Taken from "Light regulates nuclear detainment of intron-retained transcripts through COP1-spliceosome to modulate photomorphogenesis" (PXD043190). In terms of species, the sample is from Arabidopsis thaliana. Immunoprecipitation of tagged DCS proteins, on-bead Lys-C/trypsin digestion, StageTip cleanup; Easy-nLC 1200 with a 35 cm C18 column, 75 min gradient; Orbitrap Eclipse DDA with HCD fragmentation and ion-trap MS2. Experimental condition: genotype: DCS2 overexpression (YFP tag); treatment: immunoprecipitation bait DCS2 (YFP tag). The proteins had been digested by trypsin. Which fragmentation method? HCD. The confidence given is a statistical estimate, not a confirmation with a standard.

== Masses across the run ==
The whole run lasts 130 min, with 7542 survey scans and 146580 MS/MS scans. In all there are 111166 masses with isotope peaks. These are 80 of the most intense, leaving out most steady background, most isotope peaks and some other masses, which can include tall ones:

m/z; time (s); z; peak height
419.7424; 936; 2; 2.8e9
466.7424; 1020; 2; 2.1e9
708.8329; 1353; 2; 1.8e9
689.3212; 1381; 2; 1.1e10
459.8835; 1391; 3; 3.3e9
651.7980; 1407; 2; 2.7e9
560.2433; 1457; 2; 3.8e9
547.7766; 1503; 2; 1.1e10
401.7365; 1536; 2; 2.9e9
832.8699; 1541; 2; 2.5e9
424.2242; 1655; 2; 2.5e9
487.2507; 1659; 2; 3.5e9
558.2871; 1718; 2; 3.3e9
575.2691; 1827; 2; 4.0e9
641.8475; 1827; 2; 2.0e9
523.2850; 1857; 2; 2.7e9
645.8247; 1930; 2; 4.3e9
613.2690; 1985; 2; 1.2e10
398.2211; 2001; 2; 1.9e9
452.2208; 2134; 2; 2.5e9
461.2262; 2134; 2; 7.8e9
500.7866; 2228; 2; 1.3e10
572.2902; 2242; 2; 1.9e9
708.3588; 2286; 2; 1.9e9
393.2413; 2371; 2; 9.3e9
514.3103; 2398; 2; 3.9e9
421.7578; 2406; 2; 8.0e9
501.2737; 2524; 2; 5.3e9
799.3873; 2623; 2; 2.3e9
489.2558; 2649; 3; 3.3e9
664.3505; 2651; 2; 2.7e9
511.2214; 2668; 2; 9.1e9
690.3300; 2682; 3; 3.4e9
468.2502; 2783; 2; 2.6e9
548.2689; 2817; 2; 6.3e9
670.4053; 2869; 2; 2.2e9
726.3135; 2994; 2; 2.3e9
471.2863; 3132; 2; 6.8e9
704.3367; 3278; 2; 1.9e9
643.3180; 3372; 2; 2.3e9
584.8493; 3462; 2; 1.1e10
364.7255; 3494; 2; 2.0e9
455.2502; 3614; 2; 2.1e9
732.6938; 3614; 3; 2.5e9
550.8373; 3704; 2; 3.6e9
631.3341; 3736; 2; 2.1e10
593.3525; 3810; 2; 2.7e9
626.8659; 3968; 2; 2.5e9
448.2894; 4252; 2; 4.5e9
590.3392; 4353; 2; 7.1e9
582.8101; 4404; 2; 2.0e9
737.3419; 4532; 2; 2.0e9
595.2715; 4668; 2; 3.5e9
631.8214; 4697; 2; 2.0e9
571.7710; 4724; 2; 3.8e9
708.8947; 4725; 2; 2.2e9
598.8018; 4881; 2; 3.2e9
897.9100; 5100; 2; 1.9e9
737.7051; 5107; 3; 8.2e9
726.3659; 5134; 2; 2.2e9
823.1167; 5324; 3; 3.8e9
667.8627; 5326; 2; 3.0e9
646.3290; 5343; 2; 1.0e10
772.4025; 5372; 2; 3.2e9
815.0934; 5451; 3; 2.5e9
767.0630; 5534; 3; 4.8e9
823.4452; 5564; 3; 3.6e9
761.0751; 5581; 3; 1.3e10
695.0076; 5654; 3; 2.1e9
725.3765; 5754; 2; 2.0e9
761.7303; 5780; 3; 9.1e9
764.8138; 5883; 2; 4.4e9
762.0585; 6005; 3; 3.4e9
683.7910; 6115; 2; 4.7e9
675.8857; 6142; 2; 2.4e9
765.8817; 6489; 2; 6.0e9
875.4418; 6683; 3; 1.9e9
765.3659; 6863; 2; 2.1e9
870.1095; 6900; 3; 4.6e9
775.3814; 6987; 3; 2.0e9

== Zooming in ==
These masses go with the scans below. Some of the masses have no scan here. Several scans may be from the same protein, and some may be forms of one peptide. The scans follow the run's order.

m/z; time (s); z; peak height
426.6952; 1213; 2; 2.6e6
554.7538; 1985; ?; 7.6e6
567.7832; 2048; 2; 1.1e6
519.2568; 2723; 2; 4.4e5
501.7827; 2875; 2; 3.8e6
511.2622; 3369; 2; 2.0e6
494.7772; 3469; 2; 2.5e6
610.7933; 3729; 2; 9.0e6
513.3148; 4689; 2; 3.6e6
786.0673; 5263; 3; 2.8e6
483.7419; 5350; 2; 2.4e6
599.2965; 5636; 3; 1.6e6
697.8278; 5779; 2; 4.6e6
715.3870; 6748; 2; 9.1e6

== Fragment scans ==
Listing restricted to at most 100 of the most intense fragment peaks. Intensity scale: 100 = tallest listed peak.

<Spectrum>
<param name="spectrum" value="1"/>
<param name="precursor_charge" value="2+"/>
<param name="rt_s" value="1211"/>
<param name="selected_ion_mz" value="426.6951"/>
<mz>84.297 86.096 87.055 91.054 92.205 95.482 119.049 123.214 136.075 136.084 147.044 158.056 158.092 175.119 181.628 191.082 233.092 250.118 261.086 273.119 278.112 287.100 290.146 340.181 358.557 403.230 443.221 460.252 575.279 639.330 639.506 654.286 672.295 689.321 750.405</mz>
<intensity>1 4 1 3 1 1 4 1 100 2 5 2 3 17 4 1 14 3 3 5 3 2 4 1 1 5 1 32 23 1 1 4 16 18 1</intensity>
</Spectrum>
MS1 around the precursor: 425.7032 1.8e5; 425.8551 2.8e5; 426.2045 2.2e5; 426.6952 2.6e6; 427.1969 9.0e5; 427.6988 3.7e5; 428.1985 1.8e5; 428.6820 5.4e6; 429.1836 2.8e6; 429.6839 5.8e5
Interpreted peaks: 86.096 imm L/I; 87.055 imm N; 136.075 imm Y; 158.092 y1-NH3; 175.119 y1; 250.118 a2; 261.086 b2-NH3; 273.119 y2-NH3; 278.112 b2; 287.100 int(NDG); 290.146 y2; 403.230 y3; 443.221 y4-NH3; 460.252 y4; 575.279 y5; 672.295 y6-NH3; 689.321 y6
Sequences that fit: {"YNDGLDR": "99%"}
From: ATP sulfurylase 1, chloroplastic (APS1, Q9LIK9) (or a close relative)

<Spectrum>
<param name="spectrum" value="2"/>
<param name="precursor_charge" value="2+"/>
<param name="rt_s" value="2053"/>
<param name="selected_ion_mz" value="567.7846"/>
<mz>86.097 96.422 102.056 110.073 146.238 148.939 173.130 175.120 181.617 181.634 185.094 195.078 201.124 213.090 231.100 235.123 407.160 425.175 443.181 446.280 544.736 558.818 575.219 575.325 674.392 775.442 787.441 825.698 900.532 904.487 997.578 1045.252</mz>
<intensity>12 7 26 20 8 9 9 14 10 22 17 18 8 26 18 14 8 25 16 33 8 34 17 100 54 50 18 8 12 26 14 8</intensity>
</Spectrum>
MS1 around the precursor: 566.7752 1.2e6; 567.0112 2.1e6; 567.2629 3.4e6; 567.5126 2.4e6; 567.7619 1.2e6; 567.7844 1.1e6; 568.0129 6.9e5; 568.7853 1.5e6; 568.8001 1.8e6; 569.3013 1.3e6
Interpreted peaks: 86.097 imm L/I; 102.056 a1; 175.120 y1; 213.090 b2-H2O; 231.100 b2; 443.181 b4-H2O; 446.280 y4; 575.325 y5; 674.392 y6; 775.442 y7; 904.487 y8
Sequences that fit: {"ETETVESAIR": "99%"}
From: CBS domain-containing protein CBSX6 (CBSX6, Q8GZA4)

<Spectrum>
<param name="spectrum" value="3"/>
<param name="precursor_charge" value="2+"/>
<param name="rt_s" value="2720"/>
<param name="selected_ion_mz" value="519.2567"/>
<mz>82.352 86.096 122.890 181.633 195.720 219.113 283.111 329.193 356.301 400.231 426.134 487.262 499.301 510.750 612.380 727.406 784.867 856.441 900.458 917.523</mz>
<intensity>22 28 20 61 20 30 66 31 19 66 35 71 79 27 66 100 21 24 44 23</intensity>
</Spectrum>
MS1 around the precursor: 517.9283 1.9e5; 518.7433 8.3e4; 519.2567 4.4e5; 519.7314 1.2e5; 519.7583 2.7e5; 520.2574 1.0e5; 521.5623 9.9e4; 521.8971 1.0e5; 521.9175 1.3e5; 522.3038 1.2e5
Interpreted peaks: 86.096 imm L/I; 283.111 a2; 329.193 y3; 400.231 y4; 426.134 b3; 487.262 precursor-CH4SO++; 499.301 y5; 510.750 precursor-NH3++; 612.380 y6; 727.406 y7
Sequences that fit: {"M[+15.9949]YDLVAGPR": "99%"}
From: Glycerol-3-phosphate dehydrogenase SDP6, mitochondrial (SDP6, Q9SS48)

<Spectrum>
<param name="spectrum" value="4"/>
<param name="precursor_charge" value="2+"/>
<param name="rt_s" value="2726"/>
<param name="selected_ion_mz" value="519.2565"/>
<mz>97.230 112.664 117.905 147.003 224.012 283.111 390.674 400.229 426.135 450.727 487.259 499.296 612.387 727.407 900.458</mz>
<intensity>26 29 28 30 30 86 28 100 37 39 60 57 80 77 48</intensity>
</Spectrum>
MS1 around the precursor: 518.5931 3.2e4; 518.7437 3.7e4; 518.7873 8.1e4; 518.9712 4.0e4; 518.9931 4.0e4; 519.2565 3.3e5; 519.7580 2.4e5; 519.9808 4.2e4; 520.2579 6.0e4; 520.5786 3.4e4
Same precursor as scan 3 and at about the same time. The peaks in common include that scan's b3, y4, y5, y6 and y7.
Interpreted peaks: 283.111 a2; 400.229 y4; 426.135 b3; 487.259 precursor-CH4SO++; 499.296 y5; 612.387 y6; 727.407 y7
Sequences that fit: {"M[+15.9949]YDLVAGPR": "99%"}
From: Glycerol-3-phosphate dehydrogenase SDP6, mitochondrial (SDP6, Q9SS48)

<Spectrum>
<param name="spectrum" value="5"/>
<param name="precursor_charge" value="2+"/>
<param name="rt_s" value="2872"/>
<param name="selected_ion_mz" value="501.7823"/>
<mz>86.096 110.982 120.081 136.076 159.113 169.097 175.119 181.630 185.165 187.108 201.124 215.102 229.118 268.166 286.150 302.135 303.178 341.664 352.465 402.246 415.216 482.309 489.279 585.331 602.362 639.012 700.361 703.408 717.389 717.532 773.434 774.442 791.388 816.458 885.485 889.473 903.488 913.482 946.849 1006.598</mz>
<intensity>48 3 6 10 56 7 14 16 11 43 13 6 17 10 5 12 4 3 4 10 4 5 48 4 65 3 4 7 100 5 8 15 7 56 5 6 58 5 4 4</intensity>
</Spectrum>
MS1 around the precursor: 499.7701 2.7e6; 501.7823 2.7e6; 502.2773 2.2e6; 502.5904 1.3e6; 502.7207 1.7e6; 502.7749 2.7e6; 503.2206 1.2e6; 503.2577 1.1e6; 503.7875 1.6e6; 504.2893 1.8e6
Interpreted peaks: 86.096 imm L/I; 159.113 a2; 169.097 b2-H2O; 175.119 y1; 187.108 b2; 201.124 int(LS); 215.102 int(VD); 229.118 int(DL); 268.166 b3-H2O; 286.150 y2-NH3; 302.135 int(SVD); 303.178 y2; 402.246 y3; 415.216 int(SVDL); 489.279 y4; 585.331 y5-NH3; 602.362 y5; 700.361 y6-NH3; 717.389 y6; 816.458 y7; 885.485 y8-H2O; 903.488 y8
Sequences that fit: {"VSVDLSVQR": "99%"}
From: Large ribosomal RNA subunit accumulation protein YCED homolog 2, chloroplastic (At3g19800, Q9C5M1)

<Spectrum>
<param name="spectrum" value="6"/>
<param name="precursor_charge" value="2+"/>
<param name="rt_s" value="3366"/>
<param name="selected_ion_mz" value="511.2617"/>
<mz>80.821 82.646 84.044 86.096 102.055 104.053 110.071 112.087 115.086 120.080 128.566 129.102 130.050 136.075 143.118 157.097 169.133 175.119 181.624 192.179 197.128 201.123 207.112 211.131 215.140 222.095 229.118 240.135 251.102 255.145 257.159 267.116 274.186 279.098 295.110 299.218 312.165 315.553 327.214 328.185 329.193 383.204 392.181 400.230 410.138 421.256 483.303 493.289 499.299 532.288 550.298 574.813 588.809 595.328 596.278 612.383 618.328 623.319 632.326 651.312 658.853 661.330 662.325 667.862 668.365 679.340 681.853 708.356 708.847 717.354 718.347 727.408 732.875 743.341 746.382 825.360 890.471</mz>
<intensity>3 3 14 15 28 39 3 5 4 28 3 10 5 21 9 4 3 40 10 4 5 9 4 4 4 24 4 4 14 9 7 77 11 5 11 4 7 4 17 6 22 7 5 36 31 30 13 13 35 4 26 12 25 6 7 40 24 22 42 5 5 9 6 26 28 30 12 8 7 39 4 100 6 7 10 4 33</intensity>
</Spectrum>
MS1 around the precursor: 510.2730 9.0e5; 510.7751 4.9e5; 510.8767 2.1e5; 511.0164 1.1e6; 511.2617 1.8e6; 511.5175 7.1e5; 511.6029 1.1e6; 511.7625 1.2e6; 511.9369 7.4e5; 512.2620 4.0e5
Against scan 4, this peptide measures about 15.99 Da lighter. Shared peaks include that scan's y4, y5, y6 and y7. Moved by the same mass: that scan's b3 to 410.138.
Interpreted peaks: 86.096 imm L/I; 104.053 imm M; 112.087 imm R-NH3; 136.075 imm Y; 175.119 y1; 201.123 int(DL-CO); 229.118 int(DL); 251.102 int(YD-CO); 255.145 y2-NH3; 267.116 a2; 279.098 int(YD); 295.110 b2; 312.165 y3-NH3; 328.185 int(DLV); 329.193 y3; 383.204 y4-NH3; 392.181 int(YDL); 400.230 y4; 410.138 b3; 499.299 y5; 612.383 y6; 727.408 y7; 890.471 y8
Sequences that fit: {"MYDLVAGPR": "99%"}
From: Glycerol-3-phosphate dehydrogenase SDP6, mitochondrial (SDP6, Q9SS48)

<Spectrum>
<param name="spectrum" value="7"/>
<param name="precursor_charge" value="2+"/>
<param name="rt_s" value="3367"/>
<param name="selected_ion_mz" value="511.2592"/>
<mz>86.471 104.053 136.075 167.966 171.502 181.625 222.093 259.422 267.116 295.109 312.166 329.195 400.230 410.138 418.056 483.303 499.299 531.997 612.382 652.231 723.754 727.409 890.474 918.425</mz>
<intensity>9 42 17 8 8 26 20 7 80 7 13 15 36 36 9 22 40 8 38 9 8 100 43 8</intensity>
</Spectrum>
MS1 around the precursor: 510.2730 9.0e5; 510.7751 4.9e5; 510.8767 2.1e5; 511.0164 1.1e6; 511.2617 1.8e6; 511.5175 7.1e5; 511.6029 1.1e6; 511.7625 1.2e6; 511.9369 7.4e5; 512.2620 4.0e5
The same precursor as scan 6 and at about the same time. Recurring here: scan 6's b2, b3, y3, y4, y5, y6, y7 and y8.
Interpreted peaks: 104.053 imm M; 136.075 imm Y; 267.116 a2; 295.109 b2; 312.166 y3-NH3; 329.195 y3; 400.230 y4; 410.138 b3; 499.299 y5; 612.382 y6; 727.409 y7; 890.474 y8
Sequences that fit: {"MYDLVAGPR": "99%"}
From: Glycerol-3-phosphate dehydrogenase SDP6, mitochondrial (SDP6, Q9SS48)

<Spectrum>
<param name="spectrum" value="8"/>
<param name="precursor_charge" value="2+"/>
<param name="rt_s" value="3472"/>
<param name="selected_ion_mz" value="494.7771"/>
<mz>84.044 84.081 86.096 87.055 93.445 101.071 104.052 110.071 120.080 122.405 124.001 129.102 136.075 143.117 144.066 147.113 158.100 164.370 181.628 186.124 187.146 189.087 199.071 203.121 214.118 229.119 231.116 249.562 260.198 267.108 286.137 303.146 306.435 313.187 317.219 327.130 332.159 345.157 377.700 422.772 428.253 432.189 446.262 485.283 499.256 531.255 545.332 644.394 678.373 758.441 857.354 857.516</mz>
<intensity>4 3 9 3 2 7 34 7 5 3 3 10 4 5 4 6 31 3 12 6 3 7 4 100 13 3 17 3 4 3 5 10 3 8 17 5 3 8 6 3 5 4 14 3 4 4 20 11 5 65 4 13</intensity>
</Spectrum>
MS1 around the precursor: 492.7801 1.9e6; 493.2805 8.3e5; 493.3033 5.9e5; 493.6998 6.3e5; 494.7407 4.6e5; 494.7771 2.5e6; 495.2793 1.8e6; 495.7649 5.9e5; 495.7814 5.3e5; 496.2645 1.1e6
Interpreted peaks: 84.044 imm E-H2O; 84.081 imm K-NH3; 86.096 imm L/I; 87.055 imm N; 104.052 imm M; 129.102 y1-H2O; 147.113 y1; 186.124 int(VN-CO); 203.121 a2; 214.118 int(VN); 229.119 int(VE); 231.116 b2; 260.198 y2; 286.137 int(VEG); 313.187 int(VNV); 317.219 y3; 345.157 b3; 428.253 y4-H2O; 446.262 y4; 545.332 y5; 644.394 y6; 758.441 y7; 857.516 y8
Sequences that fit: {"MVNVVEGLK": "99%"}
From: F10B6.11 (Q9LQV9)

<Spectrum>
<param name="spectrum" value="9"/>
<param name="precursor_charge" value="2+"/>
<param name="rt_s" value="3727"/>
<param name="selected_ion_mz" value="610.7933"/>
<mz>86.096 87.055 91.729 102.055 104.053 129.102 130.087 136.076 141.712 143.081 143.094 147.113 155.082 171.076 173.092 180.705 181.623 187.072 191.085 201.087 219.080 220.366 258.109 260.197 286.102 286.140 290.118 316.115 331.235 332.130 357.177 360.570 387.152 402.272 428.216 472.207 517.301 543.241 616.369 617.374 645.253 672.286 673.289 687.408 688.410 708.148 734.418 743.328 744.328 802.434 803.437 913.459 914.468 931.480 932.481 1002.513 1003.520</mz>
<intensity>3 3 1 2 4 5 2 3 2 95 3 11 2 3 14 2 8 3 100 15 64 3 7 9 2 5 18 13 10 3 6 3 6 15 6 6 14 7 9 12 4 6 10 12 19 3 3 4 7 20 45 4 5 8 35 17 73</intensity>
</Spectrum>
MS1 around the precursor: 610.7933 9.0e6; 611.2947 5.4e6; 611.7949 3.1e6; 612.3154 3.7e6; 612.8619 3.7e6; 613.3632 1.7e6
Interpreted peaks: 86.096 imm L/I; 102.055 imm E; 104.053 imm M; 129.102 y1-H2O; 130.087 y1-NH3; 143.081 int(AA); 147.113 y1; 173.092 int(AE-CO); 187.072 int(DA); 191.085 a2; 201.087 int(AE); 219.080 b2; 258.109 int(DAA); 260.197 y2; 286.140 int(DAV); 290.118 b3; 316.115 int(AED); 331.235 y3; 332.130 int(MAE); 357.177 int(AVDA); 387.152 int(AEDA); 402.272 y4; 517.301 y5; 616.369 y6; 687.408 y7; 802.434 y8; 913.459 y9-H2O; 931.480 y9; 1002.513 y10
Sequences that fit: {"SMAEDAVDAAIK": "99%"}
From: Glycerol-3-phosphate dehydrogenase SDP6, mitochondrial (SDP6, Q9SS48)

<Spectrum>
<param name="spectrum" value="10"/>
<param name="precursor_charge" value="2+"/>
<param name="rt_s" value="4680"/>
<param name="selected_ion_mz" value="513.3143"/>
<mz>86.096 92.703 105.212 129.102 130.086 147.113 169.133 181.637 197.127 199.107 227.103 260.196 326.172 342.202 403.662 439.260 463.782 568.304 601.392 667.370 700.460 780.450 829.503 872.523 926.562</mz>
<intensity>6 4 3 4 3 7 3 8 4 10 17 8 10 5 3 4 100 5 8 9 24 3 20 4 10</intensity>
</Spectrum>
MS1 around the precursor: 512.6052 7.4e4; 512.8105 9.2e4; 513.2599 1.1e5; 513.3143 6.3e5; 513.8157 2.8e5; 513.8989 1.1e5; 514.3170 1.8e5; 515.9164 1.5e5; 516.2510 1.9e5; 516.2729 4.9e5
Interpreted peaks: 86.096 imm L/I; 129.102 y1-H2O; 130.086 y1-NH3; 147.113 y1; 169.133 a2; 197.127 b2; 199.107 int(PE-CO); 227.103 int(PE); 260.196 y2; 326.172 b3; 342.202 int(EVI); 463.782 y8++; 601.392 y5; 667.370 b6; 700.460 y6; 829.503 y7; 926.562 y8
Sequences that fit: {"VPEVIEVLK": "99%"}
From: Pentatricopeptide repeat-containing protein At5g09450, mitochondrial (At5g09450, Q94B59)

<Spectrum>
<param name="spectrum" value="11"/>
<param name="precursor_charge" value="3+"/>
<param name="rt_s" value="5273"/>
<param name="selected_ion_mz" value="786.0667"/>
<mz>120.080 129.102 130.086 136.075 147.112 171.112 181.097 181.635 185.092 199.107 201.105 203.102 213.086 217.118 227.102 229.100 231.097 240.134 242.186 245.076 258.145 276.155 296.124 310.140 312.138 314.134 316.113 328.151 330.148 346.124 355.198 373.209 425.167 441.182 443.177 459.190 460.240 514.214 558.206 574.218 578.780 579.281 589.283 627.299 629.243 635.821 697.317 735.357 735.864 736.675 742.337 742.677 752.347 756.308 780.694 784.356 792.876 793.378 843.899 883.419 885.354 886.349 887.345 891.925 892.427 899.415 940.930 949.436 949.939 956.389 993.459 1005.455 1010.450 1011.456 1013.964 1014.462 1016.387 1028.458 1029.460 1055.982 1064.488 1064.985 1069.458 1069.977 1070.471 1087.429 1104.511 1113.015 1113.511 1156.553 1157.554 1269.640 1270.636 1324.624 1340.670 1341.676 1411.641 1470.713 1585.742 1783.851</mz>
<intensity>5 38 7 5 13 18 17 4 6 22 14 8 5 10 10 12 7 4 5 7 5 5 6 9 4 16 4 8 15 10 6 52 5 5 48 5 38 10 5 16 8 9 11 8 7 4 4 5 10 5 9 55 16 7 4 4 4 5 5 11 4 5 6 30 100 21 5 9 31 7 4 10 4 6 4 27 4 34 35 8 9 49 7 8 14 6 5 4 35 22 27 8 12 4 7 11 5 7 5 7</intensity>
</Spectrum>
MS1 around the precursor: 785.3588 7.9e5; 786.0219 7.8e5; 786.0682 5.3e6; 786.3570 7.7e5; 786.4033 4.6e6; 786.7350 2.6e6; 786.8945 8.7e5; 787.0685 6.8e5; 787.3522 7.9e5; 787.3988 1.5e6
Interpreted peaks: none made
Sequences that fit: unidentified

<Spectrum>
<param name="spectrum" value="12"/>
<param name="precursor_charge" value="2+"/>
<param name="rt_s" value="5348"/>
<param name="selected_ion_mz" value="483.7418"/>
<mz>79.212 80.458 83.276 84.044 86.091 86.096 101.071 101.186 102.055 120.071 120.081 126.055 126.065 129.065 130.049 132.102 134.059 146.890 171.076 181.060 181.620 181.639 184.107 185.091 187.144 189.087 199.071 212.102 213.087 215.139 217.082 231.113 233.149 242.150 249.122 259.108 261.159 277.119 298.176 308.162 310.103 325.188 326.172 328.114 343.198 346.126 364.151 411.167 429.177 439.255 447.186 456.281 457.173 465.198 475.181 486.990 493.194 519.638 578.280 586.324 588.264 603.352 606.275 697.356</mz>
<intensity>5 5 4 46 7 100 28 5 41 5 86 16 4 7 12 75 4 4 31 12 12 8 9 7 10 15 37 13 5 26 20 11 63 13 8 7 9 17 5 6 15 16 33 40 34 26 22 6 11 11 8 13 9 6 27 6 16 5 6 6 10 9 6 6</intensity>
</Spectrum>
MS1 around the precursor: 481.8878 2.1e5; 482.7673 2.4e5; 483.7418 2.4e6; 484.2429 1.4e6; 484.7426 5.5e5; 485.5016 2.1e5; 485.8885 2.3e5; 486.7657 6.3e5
Interpreted peaks: 84.044 imm E-H2O; 86.096 imm L/I; 101.071 imm Q; 102.055 a1; 120.081 imm F; 132.102 y1; 189.087 a2; 199.071 b2-H2O; 215.139 y2-H2O; 217.082 b2; 233.149 y2; 242.150 int(LQ); 249.122 int(EF-CO); 259.108 int(EF-H2O); 261.159 int(FL); 277.119 int(EF); 328.114 b3-H2O; 343.198 y3-H2O; 346.126 b3; 364.151 int(SEF); 456.281 y4-H2O; 465.198 a4; 475.181 b4-H2O; 493.194 b4; 578.280 a5; 588.264 b5-H2O; 603.352 y5-H2O; 606.275 b5
Sequences that fit: {"ESEFLQTL": "99%"}
From: ATP sulfurylase 1, chloroplastic (APS1, Q9LIK9) (or a close relative)

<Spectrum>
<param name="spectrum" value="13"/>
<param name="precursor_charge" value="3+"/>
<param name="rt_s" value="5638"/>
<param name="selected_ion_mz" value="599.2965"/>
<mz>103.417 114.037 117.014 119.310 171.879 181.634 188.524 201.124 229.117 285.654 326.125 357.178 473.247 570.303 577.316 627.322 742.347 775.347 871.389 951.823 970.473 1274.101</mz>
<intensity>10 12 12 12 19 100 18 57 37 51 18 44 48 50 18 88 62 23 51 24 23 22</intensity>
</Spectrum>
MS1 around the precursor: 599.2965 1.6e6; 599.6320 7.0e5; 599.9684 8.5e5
Interpreted peaks: 201.124 a2; 229.117 b2; 285.654 y5++; 357.178 b3; 473.247 y4; 570.303 y5; 627.322 y6; 742.347 y7; 871.389 y8; 970.473 y9
Sequences that fit: {"DLQLQDLVEDGPPNSR": "99%"}
From: Large ribosomal RNA subunit accumulation protein YCED homolog 2, chloroplastic (At3g19800, Q9C5M1)

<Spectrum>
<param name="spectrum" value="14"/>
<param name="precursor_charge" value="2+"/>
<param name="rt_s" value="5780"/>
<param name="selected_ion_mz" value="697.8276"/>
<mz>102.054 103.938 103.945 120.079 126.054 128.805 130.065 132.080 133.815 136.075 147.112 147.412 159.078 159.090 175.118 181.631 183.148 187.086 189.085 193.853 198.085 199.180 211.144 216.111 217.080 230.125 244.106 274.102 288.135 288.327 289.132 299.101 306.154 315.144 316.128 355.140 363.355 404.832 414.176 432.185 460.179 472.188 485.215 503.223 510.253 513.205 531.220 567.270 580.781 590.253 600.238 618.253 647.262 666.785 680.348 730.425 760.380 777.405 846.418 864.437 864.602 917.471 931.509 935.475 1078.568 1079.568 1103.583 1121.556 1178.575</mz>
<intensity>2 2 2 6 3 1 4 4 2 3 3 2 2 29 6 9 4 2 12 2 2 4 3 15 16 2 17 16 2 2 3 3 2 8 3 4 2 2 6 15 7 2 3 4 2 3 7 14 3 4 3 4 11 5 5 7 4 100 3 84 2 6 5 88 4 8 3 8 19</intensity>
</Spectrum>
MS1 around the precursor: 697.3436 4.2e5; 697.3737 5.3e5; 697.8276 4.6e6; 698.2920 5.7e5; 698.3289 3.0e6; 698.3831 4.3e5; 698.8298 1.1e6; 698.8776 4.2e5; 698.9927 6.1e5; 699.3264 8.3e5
Interpreted peaks: 102.054 imm E; 120.079 imm F; 159.078 int(AS); 159.090 imm W; 175.118 y1; 183.148 int(PL-CO); 189.085 a2; 211.144 int(PL); 216.111 int(GW-CO); 217.080 b2; 244.106 int(GW); 274.102 b3; 289.132 y2-NH3; 306.154 y2; 315.144 int(GWA); 432.185 a4; 460.179 b4; 503.223 a5; 510.253 y4; 513.205 b5-H2O; 531.220 b5; 567.270 y5; 580.781 y11-H2O++; 590.253 a6; 600.238 b6-H2O; 618.253 b6; 680.348 y6; 760.380 y7-NH3; 777.405 y7; 846.418 y8-H2O; 864.437 y8; 917.471 y9-H2O; 935.475 y9; 1121.556 y10; 1178.575 y11
Sequences that fit: {"SEGWASPLGGFMR": "99%"}
From: ATP sulfurylase 1, chloroplastic (APS1, Q9LIK9)

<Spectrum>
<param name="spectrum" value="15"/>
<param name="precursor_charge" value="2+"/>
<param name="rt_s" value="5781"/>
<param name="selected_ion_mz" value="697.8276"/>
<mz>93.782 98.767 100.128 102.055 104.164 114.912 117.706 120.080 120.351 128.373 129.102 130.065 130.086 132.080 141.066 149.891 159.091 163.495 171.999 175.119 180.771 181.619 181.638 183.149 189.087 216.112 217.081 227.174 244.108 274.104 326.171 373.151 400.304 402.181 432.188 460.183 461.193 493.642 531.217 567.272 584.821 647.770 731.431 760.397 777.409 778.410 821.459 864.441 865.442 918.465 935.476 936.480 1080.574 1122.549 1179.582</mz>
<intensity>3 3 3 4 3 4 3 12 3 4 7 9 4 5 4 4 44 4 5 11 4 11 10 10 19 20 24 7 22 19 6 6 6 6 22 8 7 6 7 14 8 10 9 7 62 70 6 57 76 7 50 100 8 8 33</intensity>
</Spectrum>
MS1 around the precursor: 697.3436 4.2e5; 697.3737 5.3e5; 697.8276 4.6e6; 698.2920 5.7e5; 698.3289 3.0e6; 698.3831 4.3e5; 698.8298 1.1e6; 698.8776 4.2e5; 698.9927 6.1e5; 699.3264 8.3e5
Same precursor as scan 14 and at about the same time. Shared peaks include that scan's b3, b4, b5, y1, y5, y7, y8 and y9.
Interpreted peaks: 102.055 imm E; 120.080 imm F; 159.091 imm W; 175.119 y1; 189.087 a2; 217.081 b2; 274.104 b3; 373.151 int(EGW); 432.188 a4; 460.183 b4; 531.217 b5; 567.272 y5; 777.409 y7; 864.441 y8; 935.476 y9
Sequences that fit: {"SEGWASPLGGFMR": "99%"}
From: ATP sulfurylase 1, chloroplastic (APS1, Q9LIK9)

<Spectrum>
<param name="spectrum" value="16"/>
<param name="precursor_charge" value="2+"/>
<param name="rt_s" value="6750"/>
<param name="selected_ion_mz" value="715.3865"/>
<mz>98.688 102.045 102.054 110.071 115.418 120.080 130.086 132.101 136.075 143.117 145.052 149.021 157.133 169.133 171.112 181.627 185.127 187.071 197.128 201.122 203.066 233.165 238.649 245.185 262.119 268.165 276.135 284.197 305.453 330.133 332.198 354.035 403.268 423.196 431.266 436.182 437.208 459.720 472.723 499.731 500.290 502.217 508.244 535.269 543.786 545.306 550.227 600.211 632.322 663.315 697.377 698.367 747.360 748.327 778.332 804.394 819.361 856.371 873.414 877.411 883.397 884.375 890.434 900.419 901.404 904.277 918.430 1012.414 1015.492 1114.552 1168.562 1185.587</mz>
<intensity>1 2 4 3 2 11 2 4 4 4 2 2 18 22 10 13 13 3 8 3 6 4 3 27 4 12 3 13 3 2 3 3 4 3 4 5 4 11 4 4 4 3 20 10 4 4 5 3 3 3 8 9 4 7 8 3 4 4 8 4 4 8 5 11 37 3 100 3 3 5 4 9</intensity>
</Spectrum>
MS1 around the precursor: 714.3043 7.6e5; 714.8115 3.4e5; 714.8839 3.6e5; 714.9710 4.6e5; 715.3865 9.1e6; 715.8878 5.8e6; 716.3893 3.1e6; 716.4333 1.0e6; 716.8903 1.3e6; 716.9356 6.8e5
Interpreted peaks: 120.080 imm F; 132.101 y1; 143.117 a2; 157.133 int(AL-CO); 169.133 int(PV-CO); 171.112 b2; 185.127 int(AL); 197.128 int(PV); 203.066 int(SD); 245.185 y2; 262.119 int(FN); 268.165 int(PVA); 284.197 b3; 332.198 int(ALF); 403.268 a4; 431.266 b4; 545.306 b5; 747.360 b7; 804.394 b8; 890.434 a9; 900.419 b9-H2O; 901.404 b9-NH3; 918.430 b9; 1015.492 b10; 1114.552 b11; 1168.562 b12-NH3; 1185.587 b12
Sequences that fit: {"VALFNSDGNPVAIL": "99%"}
From: ATP sulfurylase 1, chloroplastic (APS1, Q9LIK9)

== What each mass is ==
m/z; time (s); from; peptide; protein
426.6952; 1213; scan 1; YNDGLDR; APS1 (or a close relative)
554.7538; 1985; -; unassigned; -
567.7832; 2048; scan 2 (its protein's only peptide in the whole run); ETETVESAIR; CBSX6 (rests on one peptide)
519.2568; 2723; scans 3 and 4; M[+15.9949]YDLVAGPR; SDP6
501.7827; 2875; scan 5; VSVDLSVQR; At3g19800
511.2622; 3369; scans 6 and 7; MYDLVAGPR; SDP6
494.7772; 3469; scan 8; MVNVVEGLK; F10B6.11 (Q9LQV9)
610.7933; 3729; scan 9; SMAEDAVDAAIK; SDP6
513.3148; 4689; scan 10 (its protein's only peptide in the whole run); VPEVIEVLK; At5g09450 (rests on one peptide)
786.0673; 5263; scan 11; unassigned; -
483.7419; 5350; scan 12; ESEFLQTL; APS1 (or a close relative)
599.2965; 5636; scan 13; DLQLQDLVEDGPPNSR; At3g19800
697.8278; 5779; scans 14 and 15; SEGWASPLGGFMR; APS1
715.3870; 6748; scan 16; VALFNSDGNPVAIL; APS1

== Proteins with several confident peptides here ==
- Scans 1, 12, 14, 15 and 16: 4 peptides of ATP sulfurylase 1, chloroplastic (APS1, Q9LIK9). These scans cover residues 95-115, 152-165 and 217-223 of its 463 residues. 2 of the peptides could also come from a close relative.
- Scans 3, 4, 6, 7 and 9: 2 peptides of Glycerol-3-phosphate dehydrogenase SDP6, mitochondrial (SDP6, Q9SS48). These scans cover residues 183-191 and 444-455 of its 629 residues.
- Scans 5 and 13: 2 peptides of Large ribosomal RNA subunit accumulation protein YCED homolog 2, chloroplastic (At3g19800, Q9C5M1). These scans cover residues 80-104 of its 229 residues.